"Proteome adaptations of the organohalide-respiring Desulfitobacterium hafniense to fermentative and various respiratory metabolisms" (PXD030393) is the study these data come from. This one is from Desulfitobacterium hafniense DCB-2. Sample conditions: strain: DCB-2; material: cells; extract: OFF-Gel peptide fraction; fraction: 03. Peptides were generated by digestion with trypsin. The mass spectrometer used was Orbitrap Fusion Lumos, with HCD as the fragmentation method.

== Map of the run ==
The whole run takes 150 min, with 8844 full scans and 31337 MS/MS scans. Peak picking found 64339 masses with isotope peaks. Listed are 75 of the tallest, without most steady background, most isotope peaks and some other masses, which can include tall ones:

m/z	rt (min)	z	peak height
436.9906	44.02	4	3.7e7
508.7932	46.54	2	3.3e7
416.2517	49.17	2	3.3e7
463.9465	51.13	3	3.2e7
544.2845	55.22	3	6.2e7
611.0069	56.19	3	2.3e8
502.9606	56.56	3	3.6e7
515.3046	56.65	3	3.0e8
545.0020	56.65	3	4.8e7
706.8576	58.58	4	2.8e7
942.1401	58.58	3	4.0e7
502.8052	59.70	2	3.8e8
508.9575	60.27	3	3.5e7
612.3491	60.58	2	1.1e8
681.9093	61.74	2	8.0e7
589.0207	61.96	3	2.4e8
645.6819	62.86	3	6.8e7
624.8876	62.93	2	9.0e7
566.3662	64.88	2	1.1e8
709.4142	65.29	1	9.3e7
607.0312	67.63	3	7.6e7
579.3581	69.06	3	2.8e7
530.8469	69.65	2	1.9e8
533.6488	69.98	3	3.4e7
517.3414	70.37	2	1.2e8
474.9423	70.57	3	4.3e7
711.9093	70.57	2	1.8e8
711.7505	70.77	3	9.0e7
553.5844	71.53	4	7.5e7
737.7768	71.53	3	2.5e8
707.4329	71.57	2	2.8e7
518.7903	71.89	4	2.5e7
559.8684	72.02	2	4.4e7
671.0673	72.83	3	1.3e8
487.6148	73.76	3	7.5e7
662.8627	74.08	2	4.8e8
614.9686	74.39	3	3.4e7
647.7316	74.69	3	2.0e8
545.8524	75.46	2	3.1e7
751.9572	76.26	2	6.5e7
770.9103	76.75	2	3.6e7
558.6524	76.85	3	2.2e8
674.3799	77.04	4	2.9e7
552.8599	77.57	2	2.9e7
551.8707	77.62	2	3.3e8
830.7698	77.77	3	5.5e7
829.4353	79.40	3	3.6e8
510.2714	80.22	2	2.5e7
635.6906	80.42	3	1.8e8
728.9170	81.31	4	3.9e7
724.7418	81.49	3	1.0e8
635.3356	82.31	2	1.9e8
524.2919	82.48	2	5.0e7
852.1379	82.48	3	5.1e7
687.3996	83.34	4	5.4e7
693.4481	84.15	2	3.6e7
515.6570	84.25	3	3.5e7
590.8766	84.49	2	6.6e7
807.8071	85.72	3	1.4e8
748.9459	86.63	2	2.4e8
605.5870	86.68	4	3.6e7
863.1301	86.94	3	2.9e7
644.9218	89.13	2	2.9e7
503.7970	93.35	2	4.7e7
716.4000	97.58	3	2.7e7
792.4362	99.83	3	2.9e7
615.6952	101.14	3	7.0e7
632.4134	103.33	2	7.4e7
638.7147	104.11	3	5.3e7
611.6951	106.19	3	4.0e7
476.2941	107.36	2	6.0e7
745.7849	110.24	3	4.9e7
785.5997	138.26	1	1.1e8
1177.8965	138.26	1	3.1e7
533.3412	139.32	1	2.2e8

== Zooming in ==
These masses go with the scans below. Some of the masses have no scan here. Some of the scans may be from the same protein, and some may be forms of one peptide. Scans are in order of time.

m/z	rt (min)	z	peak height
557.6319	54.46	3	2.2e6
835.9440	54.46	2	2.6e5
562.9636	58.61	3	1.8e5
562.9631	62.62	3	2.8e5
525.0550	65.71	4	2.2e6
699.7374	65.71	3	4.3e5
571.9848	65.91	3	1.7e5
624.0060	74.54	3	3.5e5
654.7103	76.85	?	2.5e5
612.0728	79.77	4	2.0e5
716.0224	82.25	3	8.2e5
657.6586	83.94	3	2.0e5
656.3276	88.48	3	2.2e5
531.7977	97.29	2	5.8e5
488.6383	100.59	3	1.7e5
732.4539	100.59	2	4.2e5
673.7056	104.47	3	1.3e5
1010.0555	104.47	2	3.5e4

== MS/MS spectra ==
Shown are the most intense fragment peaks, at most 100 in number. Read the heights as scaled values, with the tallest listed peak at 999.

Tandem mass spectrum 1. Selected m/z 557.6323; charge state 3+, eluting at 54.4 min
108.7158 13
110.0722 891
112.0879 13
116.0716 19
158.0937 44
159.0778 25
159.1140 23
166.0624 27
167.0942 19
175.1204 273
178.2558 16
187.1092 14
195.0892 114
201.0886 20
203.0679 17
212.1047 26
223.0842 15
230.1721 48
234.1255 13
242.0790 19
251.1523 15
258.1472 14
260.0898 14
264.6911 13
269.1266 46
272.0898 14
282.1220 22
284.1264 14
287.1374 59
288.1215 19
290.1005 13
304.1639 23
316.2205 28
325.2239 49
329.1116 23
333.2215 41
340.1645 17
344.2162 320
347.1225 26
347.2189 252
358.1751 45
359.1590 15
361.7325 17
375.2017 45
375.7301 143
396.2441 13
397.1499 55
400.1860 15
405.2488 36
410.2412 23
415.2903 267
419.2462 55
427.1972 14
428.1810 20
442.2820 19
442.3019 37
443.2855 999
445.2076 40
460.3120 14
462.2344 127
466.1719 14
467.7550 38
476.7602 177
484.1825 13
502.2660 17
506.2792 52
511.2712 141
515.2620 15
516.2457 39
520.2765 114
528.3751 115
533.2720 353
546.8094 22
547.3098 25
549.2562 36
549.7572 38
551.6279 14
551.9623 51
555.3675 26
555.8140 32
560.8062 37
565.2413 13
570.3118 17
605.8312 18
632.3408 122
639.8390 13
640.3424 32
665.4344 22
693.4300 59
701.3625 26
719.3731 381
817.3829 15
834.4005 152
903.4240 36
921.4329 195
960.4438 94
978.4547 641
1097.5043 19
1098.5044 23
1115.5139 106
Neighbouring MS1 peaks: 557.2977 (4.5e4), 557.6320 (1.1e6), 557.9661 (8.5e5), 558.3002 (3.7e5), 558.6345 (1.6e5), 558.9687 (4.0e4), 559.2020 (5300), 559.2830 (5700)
Annotation: {"y1 +R": 175.12, "y2 +E": 304.16, "y3 +A": 375.20, "y4 +S": 462.23, "y5 +A": 533.27, "y6 +V": 632.34, "y7 +S": 719.37, "y8 +D": 834.40, "y9 +S": 921.43, "y10 +G": 978.45, "y11 +H": 1115.51, "b1 +(+229.16)-N": 344.22, "b2 +V": 443.29, "b4 +IH": 693.43, "b4^2": 347.22, "b5^2 +G": 375.73, "b6^2 +S": 419.25, "b7^2 +D": 476.76, "b8^2 +S": 520.28, "y1-NH3": 158.09, "y2-NH3": 287.14, "y3-NH3": 358.18, "y4-NH3": 445.21, "y5-H2O": 515.26, "y5-NH3": 516.25, "y7-H2O": 701.36, "y8-NH3": 817.38, "y9-H2O": 903.42, "y10-H2O": 960.44, "y11-H2O": 1097.50, "y11-H2O^2": 549.26, "b6-H2O^2": 410.24, "b7-H2O^2": 467.76, "b8-H2O^2": 511.27, "b9-H2O^2": 560.81, "b11-H2O^2": 639.84, "a1": 316.22, "a2": 415.29, "a3": 528.38, "a4": 665.43, "precursor-H2O^3": 551.63, "internal-AS": 159.08, "internal-SV-CO": 159.11, "internal-HG-CO": 167.09, "internal-SV": 187.11, "internal-HG": 195.09, "internal-AE": 201.09, "internal-SD": 203.07, "internal-GSD-H2O": 242.08, "internal-IH": 251.15, "internal-SVA": 258.15, "internal-GSD": 260.09, "internal-SDS-H2O": 272.09, "internal-HGS": 282.12, "internal-SAE": 288.12, "internal-SDS": 290.10, "internal-GSDS": 347.12, "internal-ASAE": 359.16, "internal-HGSD": 397.15, "imm H": 110.07, "imm R-NH3": 112.09, "intact tag": 230.17, "y11-H2O^2 13C": 549.76, "y11-H2O 13C": 1098.50}
Proposed peptide: (+229.16)-NVIHGSDSVASAER
Certainty: 0.99

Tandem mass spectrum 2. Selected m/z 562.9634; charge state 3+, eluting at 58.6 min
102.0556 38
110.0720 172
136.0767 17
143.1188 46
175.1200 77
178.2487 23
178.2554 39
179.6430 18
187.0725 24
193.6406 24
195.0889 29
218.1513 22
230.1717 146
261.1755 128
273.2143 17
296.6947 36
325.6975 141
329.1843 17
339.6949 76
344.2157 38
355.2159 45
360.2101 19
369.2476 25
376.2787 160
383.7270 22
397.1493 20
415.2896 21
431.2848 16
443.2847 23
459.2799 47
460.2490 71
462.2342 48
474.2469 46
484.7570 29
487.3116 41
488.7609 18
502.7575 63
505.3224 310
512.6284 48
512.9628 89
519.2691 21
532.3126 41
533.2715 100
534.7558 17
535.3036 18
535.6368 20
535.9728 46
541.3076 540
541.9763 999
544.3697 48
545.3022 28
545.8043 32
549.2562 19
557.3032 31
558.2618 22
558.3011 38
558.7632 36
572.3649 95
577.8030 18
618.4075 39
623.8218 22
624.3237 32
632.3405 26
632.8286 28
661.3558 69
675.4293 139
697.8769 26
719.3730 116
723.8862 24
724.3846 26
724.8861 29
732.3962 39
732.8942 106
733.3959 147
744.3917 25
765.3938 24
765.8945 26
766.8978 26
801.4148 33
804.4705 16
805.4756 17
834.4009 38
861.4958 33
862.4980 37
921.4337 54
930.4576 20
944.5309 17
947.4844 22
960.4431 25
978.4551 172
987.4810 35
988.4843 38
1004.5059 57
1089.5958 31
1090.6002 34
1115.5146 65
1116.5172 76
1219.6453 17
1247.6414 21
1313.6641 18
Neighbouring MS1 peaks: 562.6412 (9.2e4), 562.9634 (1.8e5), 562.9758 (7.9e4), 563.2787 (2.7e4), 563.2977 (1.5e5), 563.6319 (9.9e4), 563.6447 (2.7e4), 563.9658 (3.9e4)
Annotation: no assignments
Proposed peptide: unknown

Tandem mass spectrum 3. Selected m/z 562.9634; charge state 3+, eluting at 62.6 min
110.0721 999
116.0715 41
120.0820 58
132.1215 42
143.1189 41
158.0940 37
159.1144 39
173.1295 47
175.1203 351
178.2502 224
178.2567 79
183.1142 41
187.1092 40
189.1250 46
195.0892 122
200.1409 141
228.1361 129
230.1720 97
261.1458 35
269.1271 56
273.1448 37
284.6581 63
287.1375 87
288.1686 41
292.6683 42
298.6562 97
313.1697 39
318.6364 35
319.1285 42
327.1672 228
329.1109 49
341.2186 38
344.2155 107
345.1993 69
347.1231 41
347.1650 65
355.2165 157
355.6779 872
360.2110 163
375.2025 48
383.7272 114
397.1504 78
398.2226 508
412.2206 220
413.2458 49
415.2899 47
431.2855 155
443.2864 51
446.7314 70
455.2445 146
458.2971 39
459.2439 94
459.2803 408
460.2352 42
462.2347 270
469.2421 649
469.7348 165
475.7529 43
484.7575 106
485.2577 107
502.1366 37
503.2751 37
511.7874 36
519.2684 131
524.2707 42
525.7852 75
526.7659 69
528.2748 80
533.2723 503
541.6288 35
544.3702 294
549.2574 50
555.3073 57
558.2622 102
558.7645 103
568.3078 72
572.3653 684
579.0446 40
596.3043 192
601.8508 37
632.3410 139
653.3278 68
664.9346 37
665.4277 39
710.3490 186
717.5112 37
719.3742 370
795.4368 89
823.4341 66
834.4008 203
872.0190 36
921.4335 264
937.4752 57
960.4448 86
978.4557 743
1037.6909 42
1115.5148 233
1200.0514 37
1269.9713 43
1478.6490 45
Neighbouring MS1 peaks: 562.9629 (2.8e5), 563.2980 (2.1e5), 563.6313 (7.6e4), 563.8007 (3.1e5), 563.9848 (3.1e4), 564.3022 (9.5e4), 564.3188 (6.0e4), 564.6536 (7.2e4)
Annotation: no assignments
Proposed peptide: not identified

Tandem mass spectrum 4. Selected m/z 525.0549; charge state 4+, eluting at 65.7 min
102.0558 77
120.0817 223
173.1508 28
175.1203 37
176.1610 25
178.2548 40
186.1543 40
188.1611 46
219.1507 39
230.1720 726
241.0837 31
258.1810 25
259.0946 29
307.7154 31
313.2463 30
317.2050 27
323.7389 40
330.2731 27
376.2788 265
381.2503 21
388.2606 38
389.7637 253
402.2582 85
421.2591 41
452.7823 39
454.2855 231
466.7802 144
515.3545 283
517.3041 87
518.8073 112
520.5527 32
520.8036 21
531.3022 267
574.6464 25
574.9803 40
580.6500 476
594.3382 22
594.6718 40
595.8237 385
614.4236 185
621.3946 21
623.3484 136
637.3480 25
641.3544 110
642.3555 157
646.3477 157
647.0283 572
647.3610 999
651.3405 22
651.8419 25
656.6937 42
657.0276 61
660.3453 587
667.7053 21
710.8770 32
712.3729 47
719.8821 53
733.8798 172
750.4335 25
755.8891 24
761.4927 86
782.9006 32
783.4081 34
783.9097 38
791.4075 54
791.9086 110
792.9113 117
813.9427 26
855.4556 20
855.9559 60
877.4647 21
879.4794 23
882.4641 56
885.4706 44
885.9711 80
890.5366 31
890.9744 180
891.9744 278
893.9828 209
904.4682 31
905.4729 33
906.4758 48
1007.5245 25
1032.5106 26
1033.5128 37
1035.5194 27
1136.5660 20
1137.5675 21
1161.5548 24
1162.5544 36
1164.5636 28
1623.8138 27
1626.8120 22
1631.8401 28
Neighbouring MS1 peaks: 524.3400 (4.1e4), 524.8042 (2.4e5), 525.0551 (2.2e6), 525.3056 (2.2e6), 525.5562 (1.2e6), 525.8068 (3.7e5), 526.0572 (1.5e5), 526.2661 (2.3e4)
Annotation: {"y1 +K(+229.16)": 376.28, "y4^2 +FVR": 389.76, "y5^2 +E": 454.29, "y6^2 +E": 518.81, "y9^2 +EEE": 712.37, "y10^3 +K(+229.16)": 594.34, "b1 +(+229.16)-S": 317.21, "b3^2 +K(+229.16)E": 402.26, "b4^2 +E": 466.78, "b5^2 +E": 531.30, "b6^2 +E": 595.82, "b7^2 +E": 660.35, "b8^2 +F": 733.88, "b9^2 +V": 783.41, "b10^3 +R": 574.65, "y2-NH3": 515.35, "y2-NH3^2": 258.18, "y3-NH3": 614.42, "y3-NH3^2": 307.72, "y4-NH3": 761.49, "y4-NH3^2": 381.25, "y5-NH3": 890.54, "b7-H2O^2": 651.34, "precursor-H2O^4": 520.55, "imm E": 102.06, "imm F": 120.08, "intact tag": 230.17, "precursor-H2O^4 13C": 520.80, "b10^3 13C": 574.98, "y10^3 13C": 594.67, "b7-H2O^2 13C": 651.84, "b9^2 13C": 783.91}
Proposed peptide: (+229.16)-SK(+229.16)EEEEEFVRK(+229.16)
Certainty: 0.99

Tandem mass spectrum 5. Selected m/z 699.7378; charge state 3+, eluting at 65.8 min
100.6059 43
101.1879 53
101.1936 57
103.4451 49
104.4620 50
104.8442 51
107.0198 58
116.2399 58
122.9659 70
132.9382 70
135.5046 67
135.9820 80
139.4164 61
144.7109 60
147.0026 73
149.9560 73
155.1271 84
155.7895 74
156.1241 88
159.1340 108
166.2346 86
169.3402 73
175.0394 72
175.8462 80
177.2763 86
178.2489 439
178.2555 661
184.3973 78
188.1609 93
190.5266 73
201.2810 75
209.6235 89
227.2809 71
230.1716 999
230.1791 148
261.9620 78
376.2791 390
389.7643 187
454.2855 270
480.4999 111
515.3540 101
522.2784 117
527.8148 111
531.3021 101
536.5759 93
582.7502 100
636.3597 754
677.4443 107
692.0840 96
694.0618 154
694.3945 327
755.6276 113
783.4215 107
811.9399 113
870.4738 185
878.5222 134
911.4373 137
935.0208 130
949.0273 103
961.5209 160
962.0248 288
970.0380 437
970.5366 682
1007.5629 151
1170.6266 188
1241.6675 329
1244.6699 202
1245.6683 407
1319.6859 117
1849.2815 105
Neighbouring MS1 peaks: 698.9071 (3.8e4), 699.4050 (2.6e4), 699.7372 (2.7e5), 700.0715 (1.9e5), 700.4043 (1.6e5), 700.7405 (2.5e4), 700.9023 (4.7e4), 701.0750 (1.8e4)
Same neutral mass as scan 4, in a different charge state and at about the same time. Recurring here: scan 4's b5^2, b9^2, y1, y4^2 and y5^2.
Annotation: {"y1 +K(+229.16)": 376.28, "y4^2 +FVR": 389.76, "y5^2 +E": 454.29, "b5^2": 531.30, "b7 +EE": 1319.69, "b9^2 +FV": 783.42, "y2-NH3": 515.35, "precursor-NH3^3": 694.06, "intact tag": 230.17, "precursor-NH3^3 13C": 694.39}
Proposed peptide: (+229.16)-SK(+229.16)EEEEEFVRK(+229.16)
Certainty: 0.90

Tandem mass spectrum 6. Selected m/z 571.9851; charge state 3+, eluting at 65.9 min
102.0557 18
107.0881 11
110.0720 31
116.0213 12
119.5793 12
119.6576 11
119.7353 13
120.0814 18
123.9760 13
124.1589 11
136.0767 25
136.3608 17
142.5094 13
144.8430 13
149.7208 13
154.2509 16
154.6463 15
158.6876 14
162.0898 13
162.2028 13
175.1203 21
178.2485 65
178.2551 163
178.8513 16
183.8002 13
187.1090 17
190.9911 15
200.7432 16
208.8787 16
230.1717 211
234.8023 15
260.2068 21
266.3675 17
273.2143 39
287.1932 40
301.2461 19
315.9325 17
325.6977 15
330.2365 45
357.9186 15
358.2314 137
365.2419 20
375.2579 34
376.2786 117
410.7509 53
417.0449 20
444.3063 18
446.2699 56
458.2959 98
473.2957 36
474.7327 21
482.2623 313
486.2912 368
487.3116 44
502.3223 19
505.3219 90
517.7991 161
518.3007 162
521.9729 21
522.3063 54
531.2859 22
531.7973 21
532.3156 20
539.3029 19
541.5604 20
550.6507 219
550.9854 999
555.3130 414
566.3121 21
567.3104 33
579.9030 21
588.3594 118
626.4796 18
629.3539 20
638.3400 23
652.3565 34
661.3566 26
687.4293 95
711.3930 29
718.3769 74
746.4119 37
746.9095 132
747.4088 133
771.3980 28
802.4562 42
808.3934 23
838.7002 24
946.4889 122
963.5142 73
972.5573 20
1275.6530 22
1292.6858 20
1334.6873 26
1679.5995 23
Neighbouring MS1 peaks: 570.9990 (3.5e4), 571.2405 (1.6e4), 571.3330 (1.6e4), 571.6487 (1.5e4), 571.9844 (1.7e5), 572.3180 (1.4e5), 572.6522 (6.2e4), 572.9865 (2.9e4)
Annotation: {"y1 +K(+229.16)": 376.28, "y2 +E": 505.32, "y3 +M(+15.99)": 652.36, "y9^2": 661.36, "b6": 963.51, "b6^2": 482.26, "b7^2 +V": 531.80, "y2-H2O": 487.31, "y3-CH4SO": 588.36, "y4-CH4SO": 687.43, "y5-CH4SO": 802.46, "y7-CH4SO": 972.56, "y9-CH4SO^2": 629.35, "b2-NH3": 532.32, "b4-NH3": 718.38, "b6-NH3": 946.49, "a1": 365.24, "precursor-CH4SO^3": 550.65, "precursor-NH3^3": 566.31, "imm E": 102.06, "imm Y": 136.08, "intact tag": 230.17}
Proposed peptide: (+229.16)-YREGLDVM(+15.99)EK(+229.16)
Certainty: 0.99

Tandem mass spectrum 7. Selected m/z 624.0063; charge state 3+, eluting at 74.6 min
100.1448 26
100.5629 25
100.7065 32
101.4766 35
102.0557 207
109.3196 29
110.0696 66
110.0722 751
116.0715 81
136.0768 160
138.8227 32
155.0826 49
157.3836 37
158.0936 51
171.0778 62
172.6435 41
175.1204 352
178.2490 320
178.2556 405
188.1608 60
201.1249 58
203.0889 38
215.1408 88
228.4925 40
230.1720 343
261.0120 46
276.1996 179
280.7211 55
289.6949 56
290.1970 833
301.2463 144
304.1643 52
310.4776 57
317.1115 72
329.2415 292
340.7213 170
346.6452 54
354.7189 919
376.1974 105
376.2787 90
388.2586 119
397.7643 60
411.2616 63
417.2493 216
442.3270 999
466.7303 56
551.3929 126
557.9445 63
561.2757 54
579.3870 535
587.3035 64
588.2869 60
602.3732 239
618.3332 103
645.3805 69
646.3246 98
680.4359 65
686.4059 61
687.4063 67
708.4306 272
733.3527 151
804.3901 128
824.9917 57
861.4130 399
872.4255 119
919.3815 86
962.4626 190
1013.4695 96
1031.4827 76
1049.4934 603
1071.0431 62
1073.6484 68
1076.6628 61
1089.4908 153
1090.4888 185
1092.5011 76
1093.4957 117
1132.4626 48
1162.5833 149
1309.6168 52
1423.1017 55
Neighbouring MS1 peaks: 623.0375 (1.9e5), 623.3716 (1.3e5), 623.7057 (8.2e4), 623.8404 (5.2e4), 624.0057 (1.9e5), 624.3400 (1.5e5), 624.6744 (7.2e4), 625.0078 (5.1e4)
Annotation: {"y1 +R": 175.12, "y2 +E": 304.16, "y3 +L": 417.25, "y5 +ND": 646.32, "y6 +S": 733.35, "y7 +A": 804.39, "y8 +G": 861.41, "y9 +T": 962.46, "y10 +S": 1049.49, "y11 +I": 1162.58, "b1 +(+229.16)-V": 329.24, "b2 +L": 442.33, "b3 +H": 579.39, "b3^2": 290.20, "b4 +E": 708.43, "b4^2": 354.72, "b5^2 +I": 411.26, "y1-NH3": 158.09, "y10-H2O": 1031.48, "a1": 301.25, "a3": 551.39, "a4": 680.44, "precursor-NH3^3": 618.33, "internal-IS": 201.12, "internal-SND": 317.11, "imm E": 102.06, "imm H": 110.07, "intact tag": 230.17}
Proposed peptide: (+229.16)-VLHEISTGASNDLER
Certainty: 0.99

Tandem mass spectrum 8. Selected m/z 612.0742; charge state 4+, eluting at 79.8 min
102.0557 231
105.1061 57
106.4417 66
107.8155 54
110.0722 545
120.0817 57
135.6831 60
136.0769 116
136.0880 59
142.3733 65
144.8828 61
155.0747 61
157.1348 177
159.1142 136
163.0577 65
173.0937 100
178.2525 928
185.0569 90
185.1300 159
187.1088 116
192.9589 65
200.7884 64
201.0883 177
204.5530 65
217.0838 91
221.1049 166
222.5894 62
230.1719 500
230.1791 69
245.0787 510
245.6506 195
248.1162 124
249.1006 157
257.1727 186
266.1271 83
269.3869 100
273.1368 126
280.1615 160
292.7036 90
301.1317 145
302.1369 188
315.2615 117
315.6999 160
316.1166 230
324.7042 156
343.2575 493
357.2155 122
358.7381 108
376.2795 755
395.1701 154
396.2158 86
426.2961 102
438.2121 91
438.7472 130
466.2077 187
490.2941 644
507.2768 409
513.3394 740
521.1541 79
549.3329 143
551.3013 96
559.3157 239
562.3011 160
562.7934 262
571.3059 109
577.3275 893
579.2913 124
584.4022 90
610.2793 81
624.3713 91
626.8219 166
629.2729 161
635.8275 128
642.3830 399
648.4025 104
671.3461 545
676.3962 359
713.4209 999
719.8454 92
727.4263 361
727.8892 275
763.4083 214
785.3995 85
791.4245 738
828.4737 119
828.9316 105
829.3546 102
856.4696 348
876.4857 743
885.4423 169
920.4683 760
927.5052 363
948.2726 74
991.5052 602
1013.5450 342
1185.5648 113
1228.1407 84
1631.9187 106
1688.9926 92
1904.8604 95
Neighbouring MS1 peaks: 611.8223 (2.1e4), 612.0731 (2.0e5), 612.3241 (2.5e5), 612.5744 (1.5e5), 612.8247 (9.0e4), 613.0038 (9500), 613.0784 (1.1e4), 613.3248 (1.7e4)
Annotation: {"y1 +K(+229.16)": 376.28, "y2 +H": 513.34, "y2^2": 257.17, "y3 +E": 642.38, "y4 +A": 713.42, "y4^2": 357.22, "y5 +Y": 876.49, "y5^2": 438.75, "y6 +H": 1013.55, "y6^2": 507.28, "y7^2 +Q": 571.31, "y8^2 +E": 635.83, "y9^2 +A": 671.35, "y10^2 +L": 727.89, "y11^2 +A": 763.41, "y13^2 +DQ(+0.98)": 885.44, "b1 +(+229.16)-L": 343.26, "b2 +M(+15.99)": 490.29, "b3 +S": 577.33, "b4 +V": 676.40, "b5 +D": 791.42, "b6 +Q(+0.98)": 920.47, "b7 +A": 991.51, "b12^2": 785.40, "y3-H2O": 624.37, "y7-H2O^2": 562.30, "y7-NH3^2": 562.79, "y8-H2O^2": 626.82, "b2-CH4SO": 426.30, "b3-H2O": 559.32, "b5-CH4SO": 727.43, "b6-CH4SO": 856.47, "b7-CH4SO": 927.51, "a1": 315.26, "a3": 549.33, "a4": 648.40, "internal-AL-CO": 157.13, "internal-SV-CO": 159.11, "internal-Q(+0.98)A-CO": 173.09, "internal-AL": 185.13, "internal-SV": 187.11, "internal-Q(+0.98)A": 201.09, "internal-DQ(+0.98)-CO": 217.08, "internal-DQ(+0.98)": 245.08, "internal-QH": 266.13, "internal-HY-CO": 273.14, "internal-HY": 301.13, "internal-SVD": 302.14, "internal-DQ(+0.98)A": 316.12, "internal-EQH": 395.17, "internal-AEQH": 466.21, "imm E": 102.06, "imm H": 110.07, "imm Y": 136.08, "intact tag": 230.17}
Proposed peptide: (+229.16)-LM(+15.99)SVDQ(+0.98)ALAEQHYAEHK(+229.16)
Certainty: 0.99

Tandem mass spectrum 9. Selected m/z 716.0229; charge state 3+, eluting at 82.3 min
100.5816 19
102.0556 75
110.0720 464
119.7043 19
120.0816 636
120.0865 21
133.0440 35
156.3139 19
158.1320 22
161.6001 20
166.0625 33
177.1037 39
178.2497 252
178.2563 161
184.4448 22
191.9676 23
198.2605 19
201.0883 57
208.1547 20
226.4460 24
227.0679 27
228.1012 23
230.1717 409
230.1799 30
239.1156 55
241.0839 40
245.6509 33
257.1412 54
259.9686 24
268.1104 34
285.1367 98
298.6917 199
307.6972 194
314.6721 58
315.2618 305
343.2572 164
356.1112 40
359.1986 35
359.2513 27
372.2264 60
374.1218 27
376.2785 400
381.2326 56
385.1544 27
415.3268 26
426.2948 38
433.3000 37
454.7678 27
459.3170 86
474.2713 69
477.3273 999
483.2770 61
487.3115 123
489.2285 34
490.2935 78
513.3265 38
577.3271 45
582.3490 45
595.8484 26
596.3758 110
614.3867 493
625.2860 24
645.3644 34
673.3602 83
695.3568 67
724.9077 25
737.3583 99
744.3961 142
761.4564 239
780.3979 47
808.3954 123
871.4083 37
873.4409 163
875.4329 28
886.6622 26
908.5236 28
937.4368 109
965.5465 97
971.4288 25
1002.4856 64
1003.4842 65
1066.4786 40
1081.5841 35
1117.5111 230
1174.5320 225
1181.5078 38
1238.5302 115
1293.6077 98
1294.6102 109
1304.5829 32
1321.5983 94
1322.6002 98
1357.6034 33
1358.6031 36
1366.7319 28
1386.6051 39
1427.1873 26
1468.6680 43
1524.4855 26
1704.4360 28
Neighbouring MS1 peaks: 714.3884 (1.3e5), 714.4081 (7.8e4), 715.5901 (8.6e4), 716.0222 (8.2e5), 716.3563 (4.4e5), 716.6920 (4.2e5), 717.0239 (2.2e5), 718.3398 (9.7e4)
Annotation: {"y1 +K(+229.16)": 376.28, "y2 +T": 477.33, "y3 +H": 614.39, "y3^2": 307.70, "y4 +F": 761.46, "y4^2": 381.23, "y5 +F": 908.52, "y5^2": 454.77, "y6 +G": 965.55, "y6^2": 483.28, "b1 +(+229.16)-I": 343.26, "b2 +M(+15.99)": 490.29, "b3 +S": 577.33, "b4 +C(+57.02)": 737.36, "b5 +A": 808.40, "b6 +E": 937.44, "b7 +E": 1066.48, "b8 +D": 1181.51, "b9 +G": 1238.53, "y1-NH3": 359.25, "y2-H2O": 459.32, "y3-H2O": 596.38, "y3-H2O^2": 298.69, "y4-H2O^2": 372.23, "y6-H2O^2": 474.27, "b2-CH4SO": 426.29, "b3-CH4SO": 513.33, "b4-CH4SO": 673.36, "b5-CH4SO": 744.40, "b6-CH4SO": 873.44, "b7-CH4SO": 1002.49, "b8-CH4SO": 1117.51, "b9-CH4SO": 1174.53, "b10-CH4SO": 1321.60, "b11-CH4SO": 1468.67, "a1": 315.26, "a5": 780.40, "internal-AE": 201.09, "internal-HT": 239.12, "internal-FH-CO": 257.14, "internal-FH": 285.14, "internal-EED-H2O": 356.11, "internal-EED": 374.12, "internal-GFFH": 489.23, "imm E": 102.06, "imm H": 110.07, "imm F": 120.08, "imm C(cam)": 133.04, "intact tag": 230.17, "b7-CH4SO 13C": 1003.48, "b10-CH4SO 13C": 1322.60}
Proposed peptide: (+229.16)-IM(+15.99)SC(+57.02)AEEDGFFHTK(+229.16)
Certainty: 0.99

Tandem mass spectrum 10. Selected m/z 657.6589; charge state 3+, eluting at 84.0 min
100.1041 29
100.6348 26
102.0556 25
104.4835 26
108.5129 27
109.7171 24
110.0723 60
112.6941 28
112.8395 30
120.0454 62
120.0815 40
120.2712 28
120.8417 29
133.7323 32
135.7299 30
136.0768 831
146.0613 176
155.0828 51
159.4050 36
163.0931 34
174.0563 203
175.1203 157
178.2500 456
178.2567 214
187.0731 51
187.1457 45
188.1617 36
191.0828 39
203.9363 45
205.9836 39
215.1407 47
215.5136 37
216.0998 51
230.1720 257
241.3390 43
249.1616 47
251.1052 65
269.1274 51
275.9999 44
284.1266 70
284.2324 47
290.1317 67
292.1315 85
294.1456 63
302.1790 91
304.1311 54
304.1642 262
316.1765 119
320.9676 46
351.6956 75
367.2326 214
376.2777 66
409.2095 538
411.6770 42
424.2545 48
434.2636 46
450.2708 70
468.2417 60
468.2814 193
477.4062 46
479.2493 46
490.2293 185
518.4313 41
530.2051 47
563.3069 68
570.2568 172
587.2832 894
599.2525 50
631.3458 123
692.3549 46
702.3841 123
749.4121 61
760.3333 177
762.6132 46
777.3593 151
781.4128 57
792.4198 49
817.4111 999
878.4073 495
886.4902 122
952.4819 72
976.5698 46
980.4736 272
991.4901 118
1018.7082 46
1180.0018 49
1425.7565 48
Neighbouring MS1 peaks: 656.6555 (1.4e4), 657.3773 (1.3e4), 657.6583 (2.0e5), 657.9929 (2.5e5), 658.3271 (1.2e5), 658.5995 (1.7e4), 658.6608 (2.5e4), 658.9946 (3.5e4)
Annotation: {"y1 +R": 175.12, "y2 +E": 304.16, "y4 +GE": 490.23, "y5 +P": 587.28, "y5^2": 294.15, "y6 +W(+3.99)": 777.36, "y7 +T": 878.41, "y8 +L": 991.49, "b1 +(+229.16)-H": 367.23, "b2 +T": 468.28, "b3 +Y": 631.35, "b3^2": 316.18, "b4 +A": 702.38, "b4^2": 351.70, "b5 +D": 817.41, "b5^2": 409.21, "b6 +Y": 980.47, "y5-NH3": 570.26, "y6-NH3": 760.33, "b2-H2O": 450.27, "a6": 952.48, "internal-PG": 155.08, "internal-AD": 187.07, "internal-LT-CO": 187.15, "internal-LT": 215.14, "internal-PGE": 284.13, "internal-TW(+3.99)": 292.13, "imm E": 102.06, "imm H": 110.07, "imm Y": 136.08, "intact tag": 230.17}
Proposed peptide: (+229.16)-HTYADYLTW(+3.99)PGEER
Certainty: 0.90

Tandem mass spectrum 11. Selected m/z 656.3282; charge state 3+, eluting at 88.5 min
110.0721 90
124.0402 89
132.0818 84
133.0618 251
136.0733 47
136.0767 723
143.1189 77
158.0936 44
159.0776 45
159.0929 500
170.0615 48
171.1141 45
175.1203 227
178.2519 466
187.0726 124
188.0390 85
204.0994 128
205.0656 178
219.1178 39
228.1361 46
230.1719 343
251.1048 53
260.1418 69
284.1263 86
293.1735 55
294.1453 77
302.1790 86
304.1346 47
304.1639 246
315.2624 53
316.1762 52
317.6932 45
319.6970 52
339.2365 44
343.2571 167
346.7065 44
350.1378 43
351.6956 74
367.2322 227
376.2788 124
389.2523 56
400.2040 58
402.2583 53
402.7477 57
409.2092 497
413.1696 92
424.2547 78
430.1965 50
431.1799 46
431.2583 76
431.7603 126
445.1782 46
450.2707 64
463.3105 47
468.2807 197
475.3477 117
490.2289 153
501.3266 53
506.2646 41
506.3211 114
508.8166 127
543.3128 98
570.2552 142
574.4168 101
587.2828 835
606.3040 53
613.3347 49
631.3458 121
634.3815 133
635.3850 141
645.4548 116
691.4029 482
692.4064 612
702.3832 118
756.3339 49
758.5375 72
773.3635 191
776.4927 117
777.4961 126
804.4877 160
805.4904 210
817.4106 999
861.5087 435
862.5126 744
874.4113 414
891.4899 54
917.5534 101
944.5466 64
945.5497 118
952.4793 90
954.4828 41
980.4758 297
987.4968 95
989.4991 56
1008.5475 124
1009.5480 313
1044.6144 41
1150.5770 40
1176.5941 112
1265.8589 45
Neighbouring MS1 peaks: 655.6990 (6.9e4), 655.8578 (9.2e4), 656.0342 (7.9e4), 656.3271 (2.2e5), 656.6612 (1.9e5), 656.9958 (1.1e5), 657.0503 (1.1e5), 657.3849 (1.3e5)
Compared with scan 10, the neutral mass is about 3.99 Da lighter. Shared peaks include scan 10's b5, b5^2, b6, y1, y2, y4, y5 and y5^2. Shifted by that mass: that scan's y6 to 773.36, y7 to 874.41, y8 to 987.50.
Annotation: {"y1 +R": 175.12, "y2 +E": 304.16, "y4 +GE": 490.23, "y5 +P": 587.28, "y5^2": 294.15, "y6 +W": 773.36, "y7 +T": 874.41, "y8 +L": 987.50, "b1 +(+229.16)-H": 367.23, "b2 +T": 468.28, "b3 +Y": 631.35, "b3^2": 316.18, "b4 +A": 702.38, "b4^2": 351.70, "b5 +D": 817.41, "b5^2": 409.21, "b6 +Y": 980.48, "y1-NH3": 158.09, "y5-NH3": 570.26, "y6-NH3": 756.33, "b2-H2O": 450.27, "b3-H2O": 613.33, "b5-H2O^2": 400.20, "b8-H2O": 1176.59, "a1": 339.24, "a6": 952.48, "internal-AD-CO": 159.08, "internal-AD": 187.07, "internal-PGE": 284.13, "internal-YAD": 350.14, "internal-PGEE": 413.17, "imm H": 110.07, "imm Y": 136.08, "imm W": 159.09, "intact tag": 230.17}
Proposed peptide: (+229.16)-HTYADYLTWPGEER
Certainty: 0.99

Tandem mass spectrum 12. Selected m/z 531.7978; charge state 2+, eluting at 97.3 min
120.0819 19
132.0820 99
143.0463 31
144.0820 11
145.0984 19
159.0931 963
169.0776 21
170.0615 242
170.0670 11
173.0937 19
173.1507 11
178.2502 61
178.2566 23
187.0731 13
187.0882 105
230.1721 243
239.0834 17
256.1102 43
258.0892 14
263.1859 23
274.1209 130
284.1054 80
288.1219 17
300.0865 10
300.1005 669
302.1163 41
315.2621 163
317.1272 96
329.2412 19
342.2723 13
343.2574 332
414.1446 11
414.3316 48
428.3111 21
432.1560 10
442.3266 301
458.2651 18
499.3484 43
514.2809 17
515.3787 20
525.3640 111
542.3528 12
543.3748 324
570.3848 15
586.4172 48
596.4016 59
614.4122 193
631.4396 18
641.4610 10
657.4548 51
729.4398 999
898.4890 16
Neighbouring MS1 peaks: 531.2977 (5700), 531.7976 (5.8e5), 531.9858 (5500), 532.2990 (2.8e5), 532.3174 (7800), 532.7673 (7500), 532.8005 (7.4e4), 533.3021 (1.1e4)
Annotation: no assignments
Proposed peptide: no confident match

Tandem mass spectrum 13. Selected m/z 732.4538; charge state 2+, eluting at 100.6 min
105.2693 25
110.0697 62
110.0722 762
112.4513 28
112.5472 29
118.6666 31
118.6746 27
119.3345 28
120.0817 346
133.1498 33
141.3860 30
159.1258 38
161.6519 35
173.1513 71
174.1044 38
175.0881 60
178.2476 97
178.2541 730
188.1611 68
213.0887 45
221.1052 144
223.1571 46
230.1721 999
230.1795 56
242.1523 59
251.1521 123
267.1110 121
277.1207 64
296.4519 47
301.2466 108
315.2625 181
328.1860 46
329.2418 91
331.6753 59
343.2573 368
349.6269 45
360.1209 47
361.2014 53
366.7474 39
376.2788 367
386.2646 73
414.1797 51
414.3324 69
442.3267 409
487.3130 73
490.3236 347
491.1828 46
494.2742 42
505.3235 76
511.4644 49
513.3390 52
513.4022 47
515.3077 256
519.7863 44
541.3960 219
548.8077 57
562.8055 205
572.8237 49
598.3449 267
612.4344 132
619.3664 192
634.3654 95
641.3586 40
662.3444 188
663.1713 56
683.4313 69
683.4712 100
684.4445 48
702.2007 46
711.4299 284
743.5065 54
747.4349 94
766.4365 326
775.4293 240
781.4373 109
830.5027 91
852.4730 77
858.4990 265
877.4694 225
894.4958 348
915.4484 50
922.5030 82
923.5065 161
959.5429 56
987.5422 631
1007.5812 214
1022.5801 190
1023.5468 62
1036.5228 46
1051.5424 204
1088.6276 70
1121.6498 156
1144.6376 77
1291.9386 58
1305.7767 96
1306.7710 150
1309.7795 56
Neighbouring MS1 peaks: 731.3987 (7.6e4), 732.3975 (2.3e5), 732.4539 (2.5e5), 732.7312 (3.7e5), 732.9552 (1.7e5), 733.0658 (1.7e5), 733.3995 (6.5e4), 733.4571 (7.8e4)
Annotation: {"y1 +K(+229.16)": 376.28, "y2 +E": 505.32, "y3 +E": 634.37, "y4 +F": 781.44, "y5 +A": 852.47, "y6 +A": 923.51, "y7 +V": 1022.58, "y8 +V": 1121.65, "b1 +(+229.16)-L": 343.26, "b2 +V": 442.33, "b3 +V": 541.40, "b4 +A": 612.43, "b5 +A": 683.47, "b8 +FEE": 1088.63, "y2-H2O": 487.31, "a1": 315.26, "a2": 414.33, "a3": 513.40, "internal-VAA": 242.15, "imm F": 120.08, "intact tag": 230.17}
Proposed peptide: (+229.16)-LVVAAFEEK(+229.16)
Certainty: 0.99
Likely interfering peptide: (+229.16)-VGEM(+15.99)IFEHLQFENK(+229.16) (3+, m/z 732.40): b2 386.26, y2 490.32, b3 515.31, y3 619.37, b4 662.34, y4 766.44, b5 775.43, y5 894.50, b6 922.50, y6 1007.58, b7 1051.54, y7 1144.64

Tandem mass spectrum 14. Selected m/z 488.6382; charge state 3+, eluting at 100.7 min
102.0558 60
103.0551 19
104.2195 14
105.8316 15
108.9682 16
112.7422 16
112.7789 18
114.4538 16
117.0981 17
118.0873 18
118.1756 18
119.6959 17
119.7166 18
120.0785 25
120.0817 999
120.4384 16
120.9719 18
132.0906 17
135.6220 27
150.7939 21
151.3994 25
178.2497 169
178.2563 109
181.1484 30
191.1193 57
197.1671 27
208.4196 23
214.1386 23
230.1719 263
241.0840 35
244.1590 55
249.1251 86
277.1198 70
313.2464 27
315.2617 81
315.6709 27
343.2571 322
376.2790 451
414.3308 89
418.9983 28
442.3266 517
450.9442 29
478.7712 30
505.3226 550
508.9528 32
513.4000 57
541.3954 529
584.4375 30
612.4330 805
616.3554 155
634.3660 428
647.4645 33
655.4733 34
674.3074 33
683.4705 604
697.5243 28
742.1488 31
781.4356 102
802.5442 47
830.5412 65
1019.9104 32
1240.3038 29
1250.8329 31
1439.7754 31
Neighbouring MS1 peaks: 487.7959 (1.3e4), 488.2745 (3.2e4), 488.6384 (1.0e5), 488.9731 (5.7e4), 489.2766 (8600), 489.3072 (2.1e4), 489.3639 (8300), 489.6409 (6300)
The same neutral mass as scan 13, in a different charge state and at about the same time. Shared peaks include that scan's b2, b3, b4, b5, y1, y2, y3 and y4.
Annotation: {"y1 +K(+229.16)": 376.28, "y2 +E": 505.32, "y3 +E": 634.37, "y4 +F": 781.44, "b1 +(+229.16)-L": 343.26, "b2 +V": 442.33, "b3 +V": 541.40, "b4 +A": 612.43, "b5 +A": 683.47, "b6 +F": 830.54, "y2-H2O^2": 244.16, "y3-H2O": 616.36, "a1": 315.26, "a2": 414.33, "a3": 513.40, "a4": 584.44, "a5": 655.47, "a6": 802.54, "internal-FE-CO": 249.13, "internal-FE": 277.12, "imm E": 102.06, "imm F": 120.08, "intact tag": 230.17}
Proposed peptide: (+229.16)-LVVAAFEEK(+229.16)
Certainty: 0.99

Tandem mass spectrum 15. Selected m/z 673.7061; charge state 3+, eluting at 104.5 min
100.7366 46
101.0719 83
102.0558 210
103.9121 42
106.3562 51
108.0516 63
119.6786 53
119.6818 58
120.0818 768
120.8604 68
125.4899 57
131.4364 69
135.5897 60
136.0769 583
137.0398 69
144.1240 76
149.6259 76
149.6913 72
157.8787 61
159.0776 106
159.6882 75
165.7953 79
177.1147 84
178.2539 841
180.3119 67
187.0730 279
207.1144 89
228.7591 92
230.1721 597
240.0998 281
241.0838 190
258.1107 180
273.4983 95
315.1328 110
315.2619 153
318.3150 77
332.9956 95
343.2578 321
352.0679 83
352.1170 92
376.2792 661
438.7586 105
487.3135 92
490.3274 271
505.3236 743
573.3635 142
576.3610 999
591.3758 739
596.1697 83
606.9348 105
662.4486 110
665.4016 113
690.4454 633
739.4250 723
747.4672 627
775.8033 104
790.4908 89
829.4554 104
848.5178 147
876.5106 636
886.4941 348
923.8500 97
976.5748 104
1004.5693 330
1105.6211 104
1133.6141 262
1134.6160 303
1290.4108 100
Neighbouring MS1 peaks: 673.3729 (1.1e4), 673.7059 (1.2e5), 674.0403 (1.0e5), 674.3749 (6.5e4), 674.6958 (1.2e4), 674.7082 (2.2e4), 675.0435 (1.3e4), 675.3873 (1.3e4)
Annotation: {"y1 +K(+229.16)": 376.28, "y2 +E": 505.32, "y3 +A": 576.36, "y4 +Y": 739.43, "y5 +F": 886.49, "b1 +(+229.16)-I": 343.26, "b2 +F": 490.33, "b3 +T": 591.38, "b4 +V": 690.45, "b5 +G": 747.47, "b6 +E": 876.51, "b7 +Q": 1004.57, "b8 +E": 1133.61, "y2-H2O": 487.31, "b3-H2O": 573.36, "a1": 315.26, "a4": 662.45, "a6": 848.52, "a7": 976.57, "a8": 1105.62, "internal-GE-CO": 159.08, "internal-GE": 187.07, "internal-EQ-H2O": 240.10, "internal-EQ": 258.11, "internal-GEQ": 315.13, "imm Q": 101.07, "imm E": 102.06, "imm F": 120.08, "imm Y": 136.08, "intact tag": 230.17, "b8 13C": 1134.62}
Proposed peptide: (+229.16)-IFTVGEQEFYAEK(+229.16)
Certainty: 0.99

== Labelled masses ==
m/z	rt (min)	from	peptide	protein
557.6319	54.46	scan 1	(+229.16)-NVIHGSDSVASAER	ndk
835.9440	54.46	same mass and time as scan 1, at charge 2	(+229.16)-NVIHGSDSVASAER	ndk
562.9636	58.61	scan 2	unknown	-
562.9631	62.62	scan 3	unknown	-
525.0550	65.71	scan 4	(+229.16)-SK(+229.16)EEEEEFVRK(+229.16)	4Fe-4S ferredoxin (B8G0P8)
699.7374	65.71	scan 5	(+229.16)-SK(+229.16)EEEEEFVRK(+229.16)	4Fe-4S ferredoxin (B8G0P8)
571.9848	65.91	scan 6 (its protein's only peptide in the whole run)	(+229.16)-YREGLDVM(+15.99)EK(+229.16)	Stage 0 sporulation protein A homolog (B8FUN9) (rests on one peptide)
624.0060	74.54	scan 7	(+229.16)-VLHEISTGASNDLER	ftsH
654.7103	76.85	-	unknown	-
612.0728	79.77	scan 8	(+229.16)-LM(+15.99)SVDQ(+0.98)ALAEQHYAEHK(+229.16)	ndk
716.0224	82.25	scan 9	(+229.16)-IM(+15.99)SC(+57.02)AEEDGFFHTK(+229.16)	Phosphoribulokinase/uridine kinase (B8G016)
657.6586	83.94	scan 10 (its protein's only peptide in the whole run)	(+229.16)-HTYADYLTW(+3.99)PGEER	Putative restriction endonuclease domain-containing protein (B8FSE0) (rests on one peptide)
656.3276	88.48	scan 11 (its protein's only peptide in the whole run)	(+229.16)-HTYADYLTWPGEER	Putative restriction endonuclease domain-containing protein (B8FSE0) (rests on one peptide)
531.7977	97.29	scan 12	unknown	-
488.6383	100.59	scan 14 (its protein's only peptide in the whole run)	(+229.16)-LVVAAFEEK(+229.16)	Zinc-finger domain-containing protein (B8FZU9) (rests on one peptide)
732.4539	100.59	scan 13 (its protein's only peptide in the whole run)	(+229.16)-LVVAAFEEK(+229.16)	Zinc-finger domain-containing protein (B8FZU9) (rests on one peptide)
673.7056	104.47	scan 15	(+229.16)-IFTVGEQEFYAEK(+229.16)	Uncharacterized protein (B8FYZ6)
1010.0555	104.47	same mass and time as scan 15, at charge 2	(+229.16)-IFTVGEQEFYAEK(+229.16)	Uncharacterized protein (B8FYZ6)

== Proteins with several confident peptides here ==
- Scans 1 and 8: 2 peptides of Nucleoside diphosphate kinase (ndk, B8FZD1). These scans cover residues 37-53 and 112-125 of its 149 residues.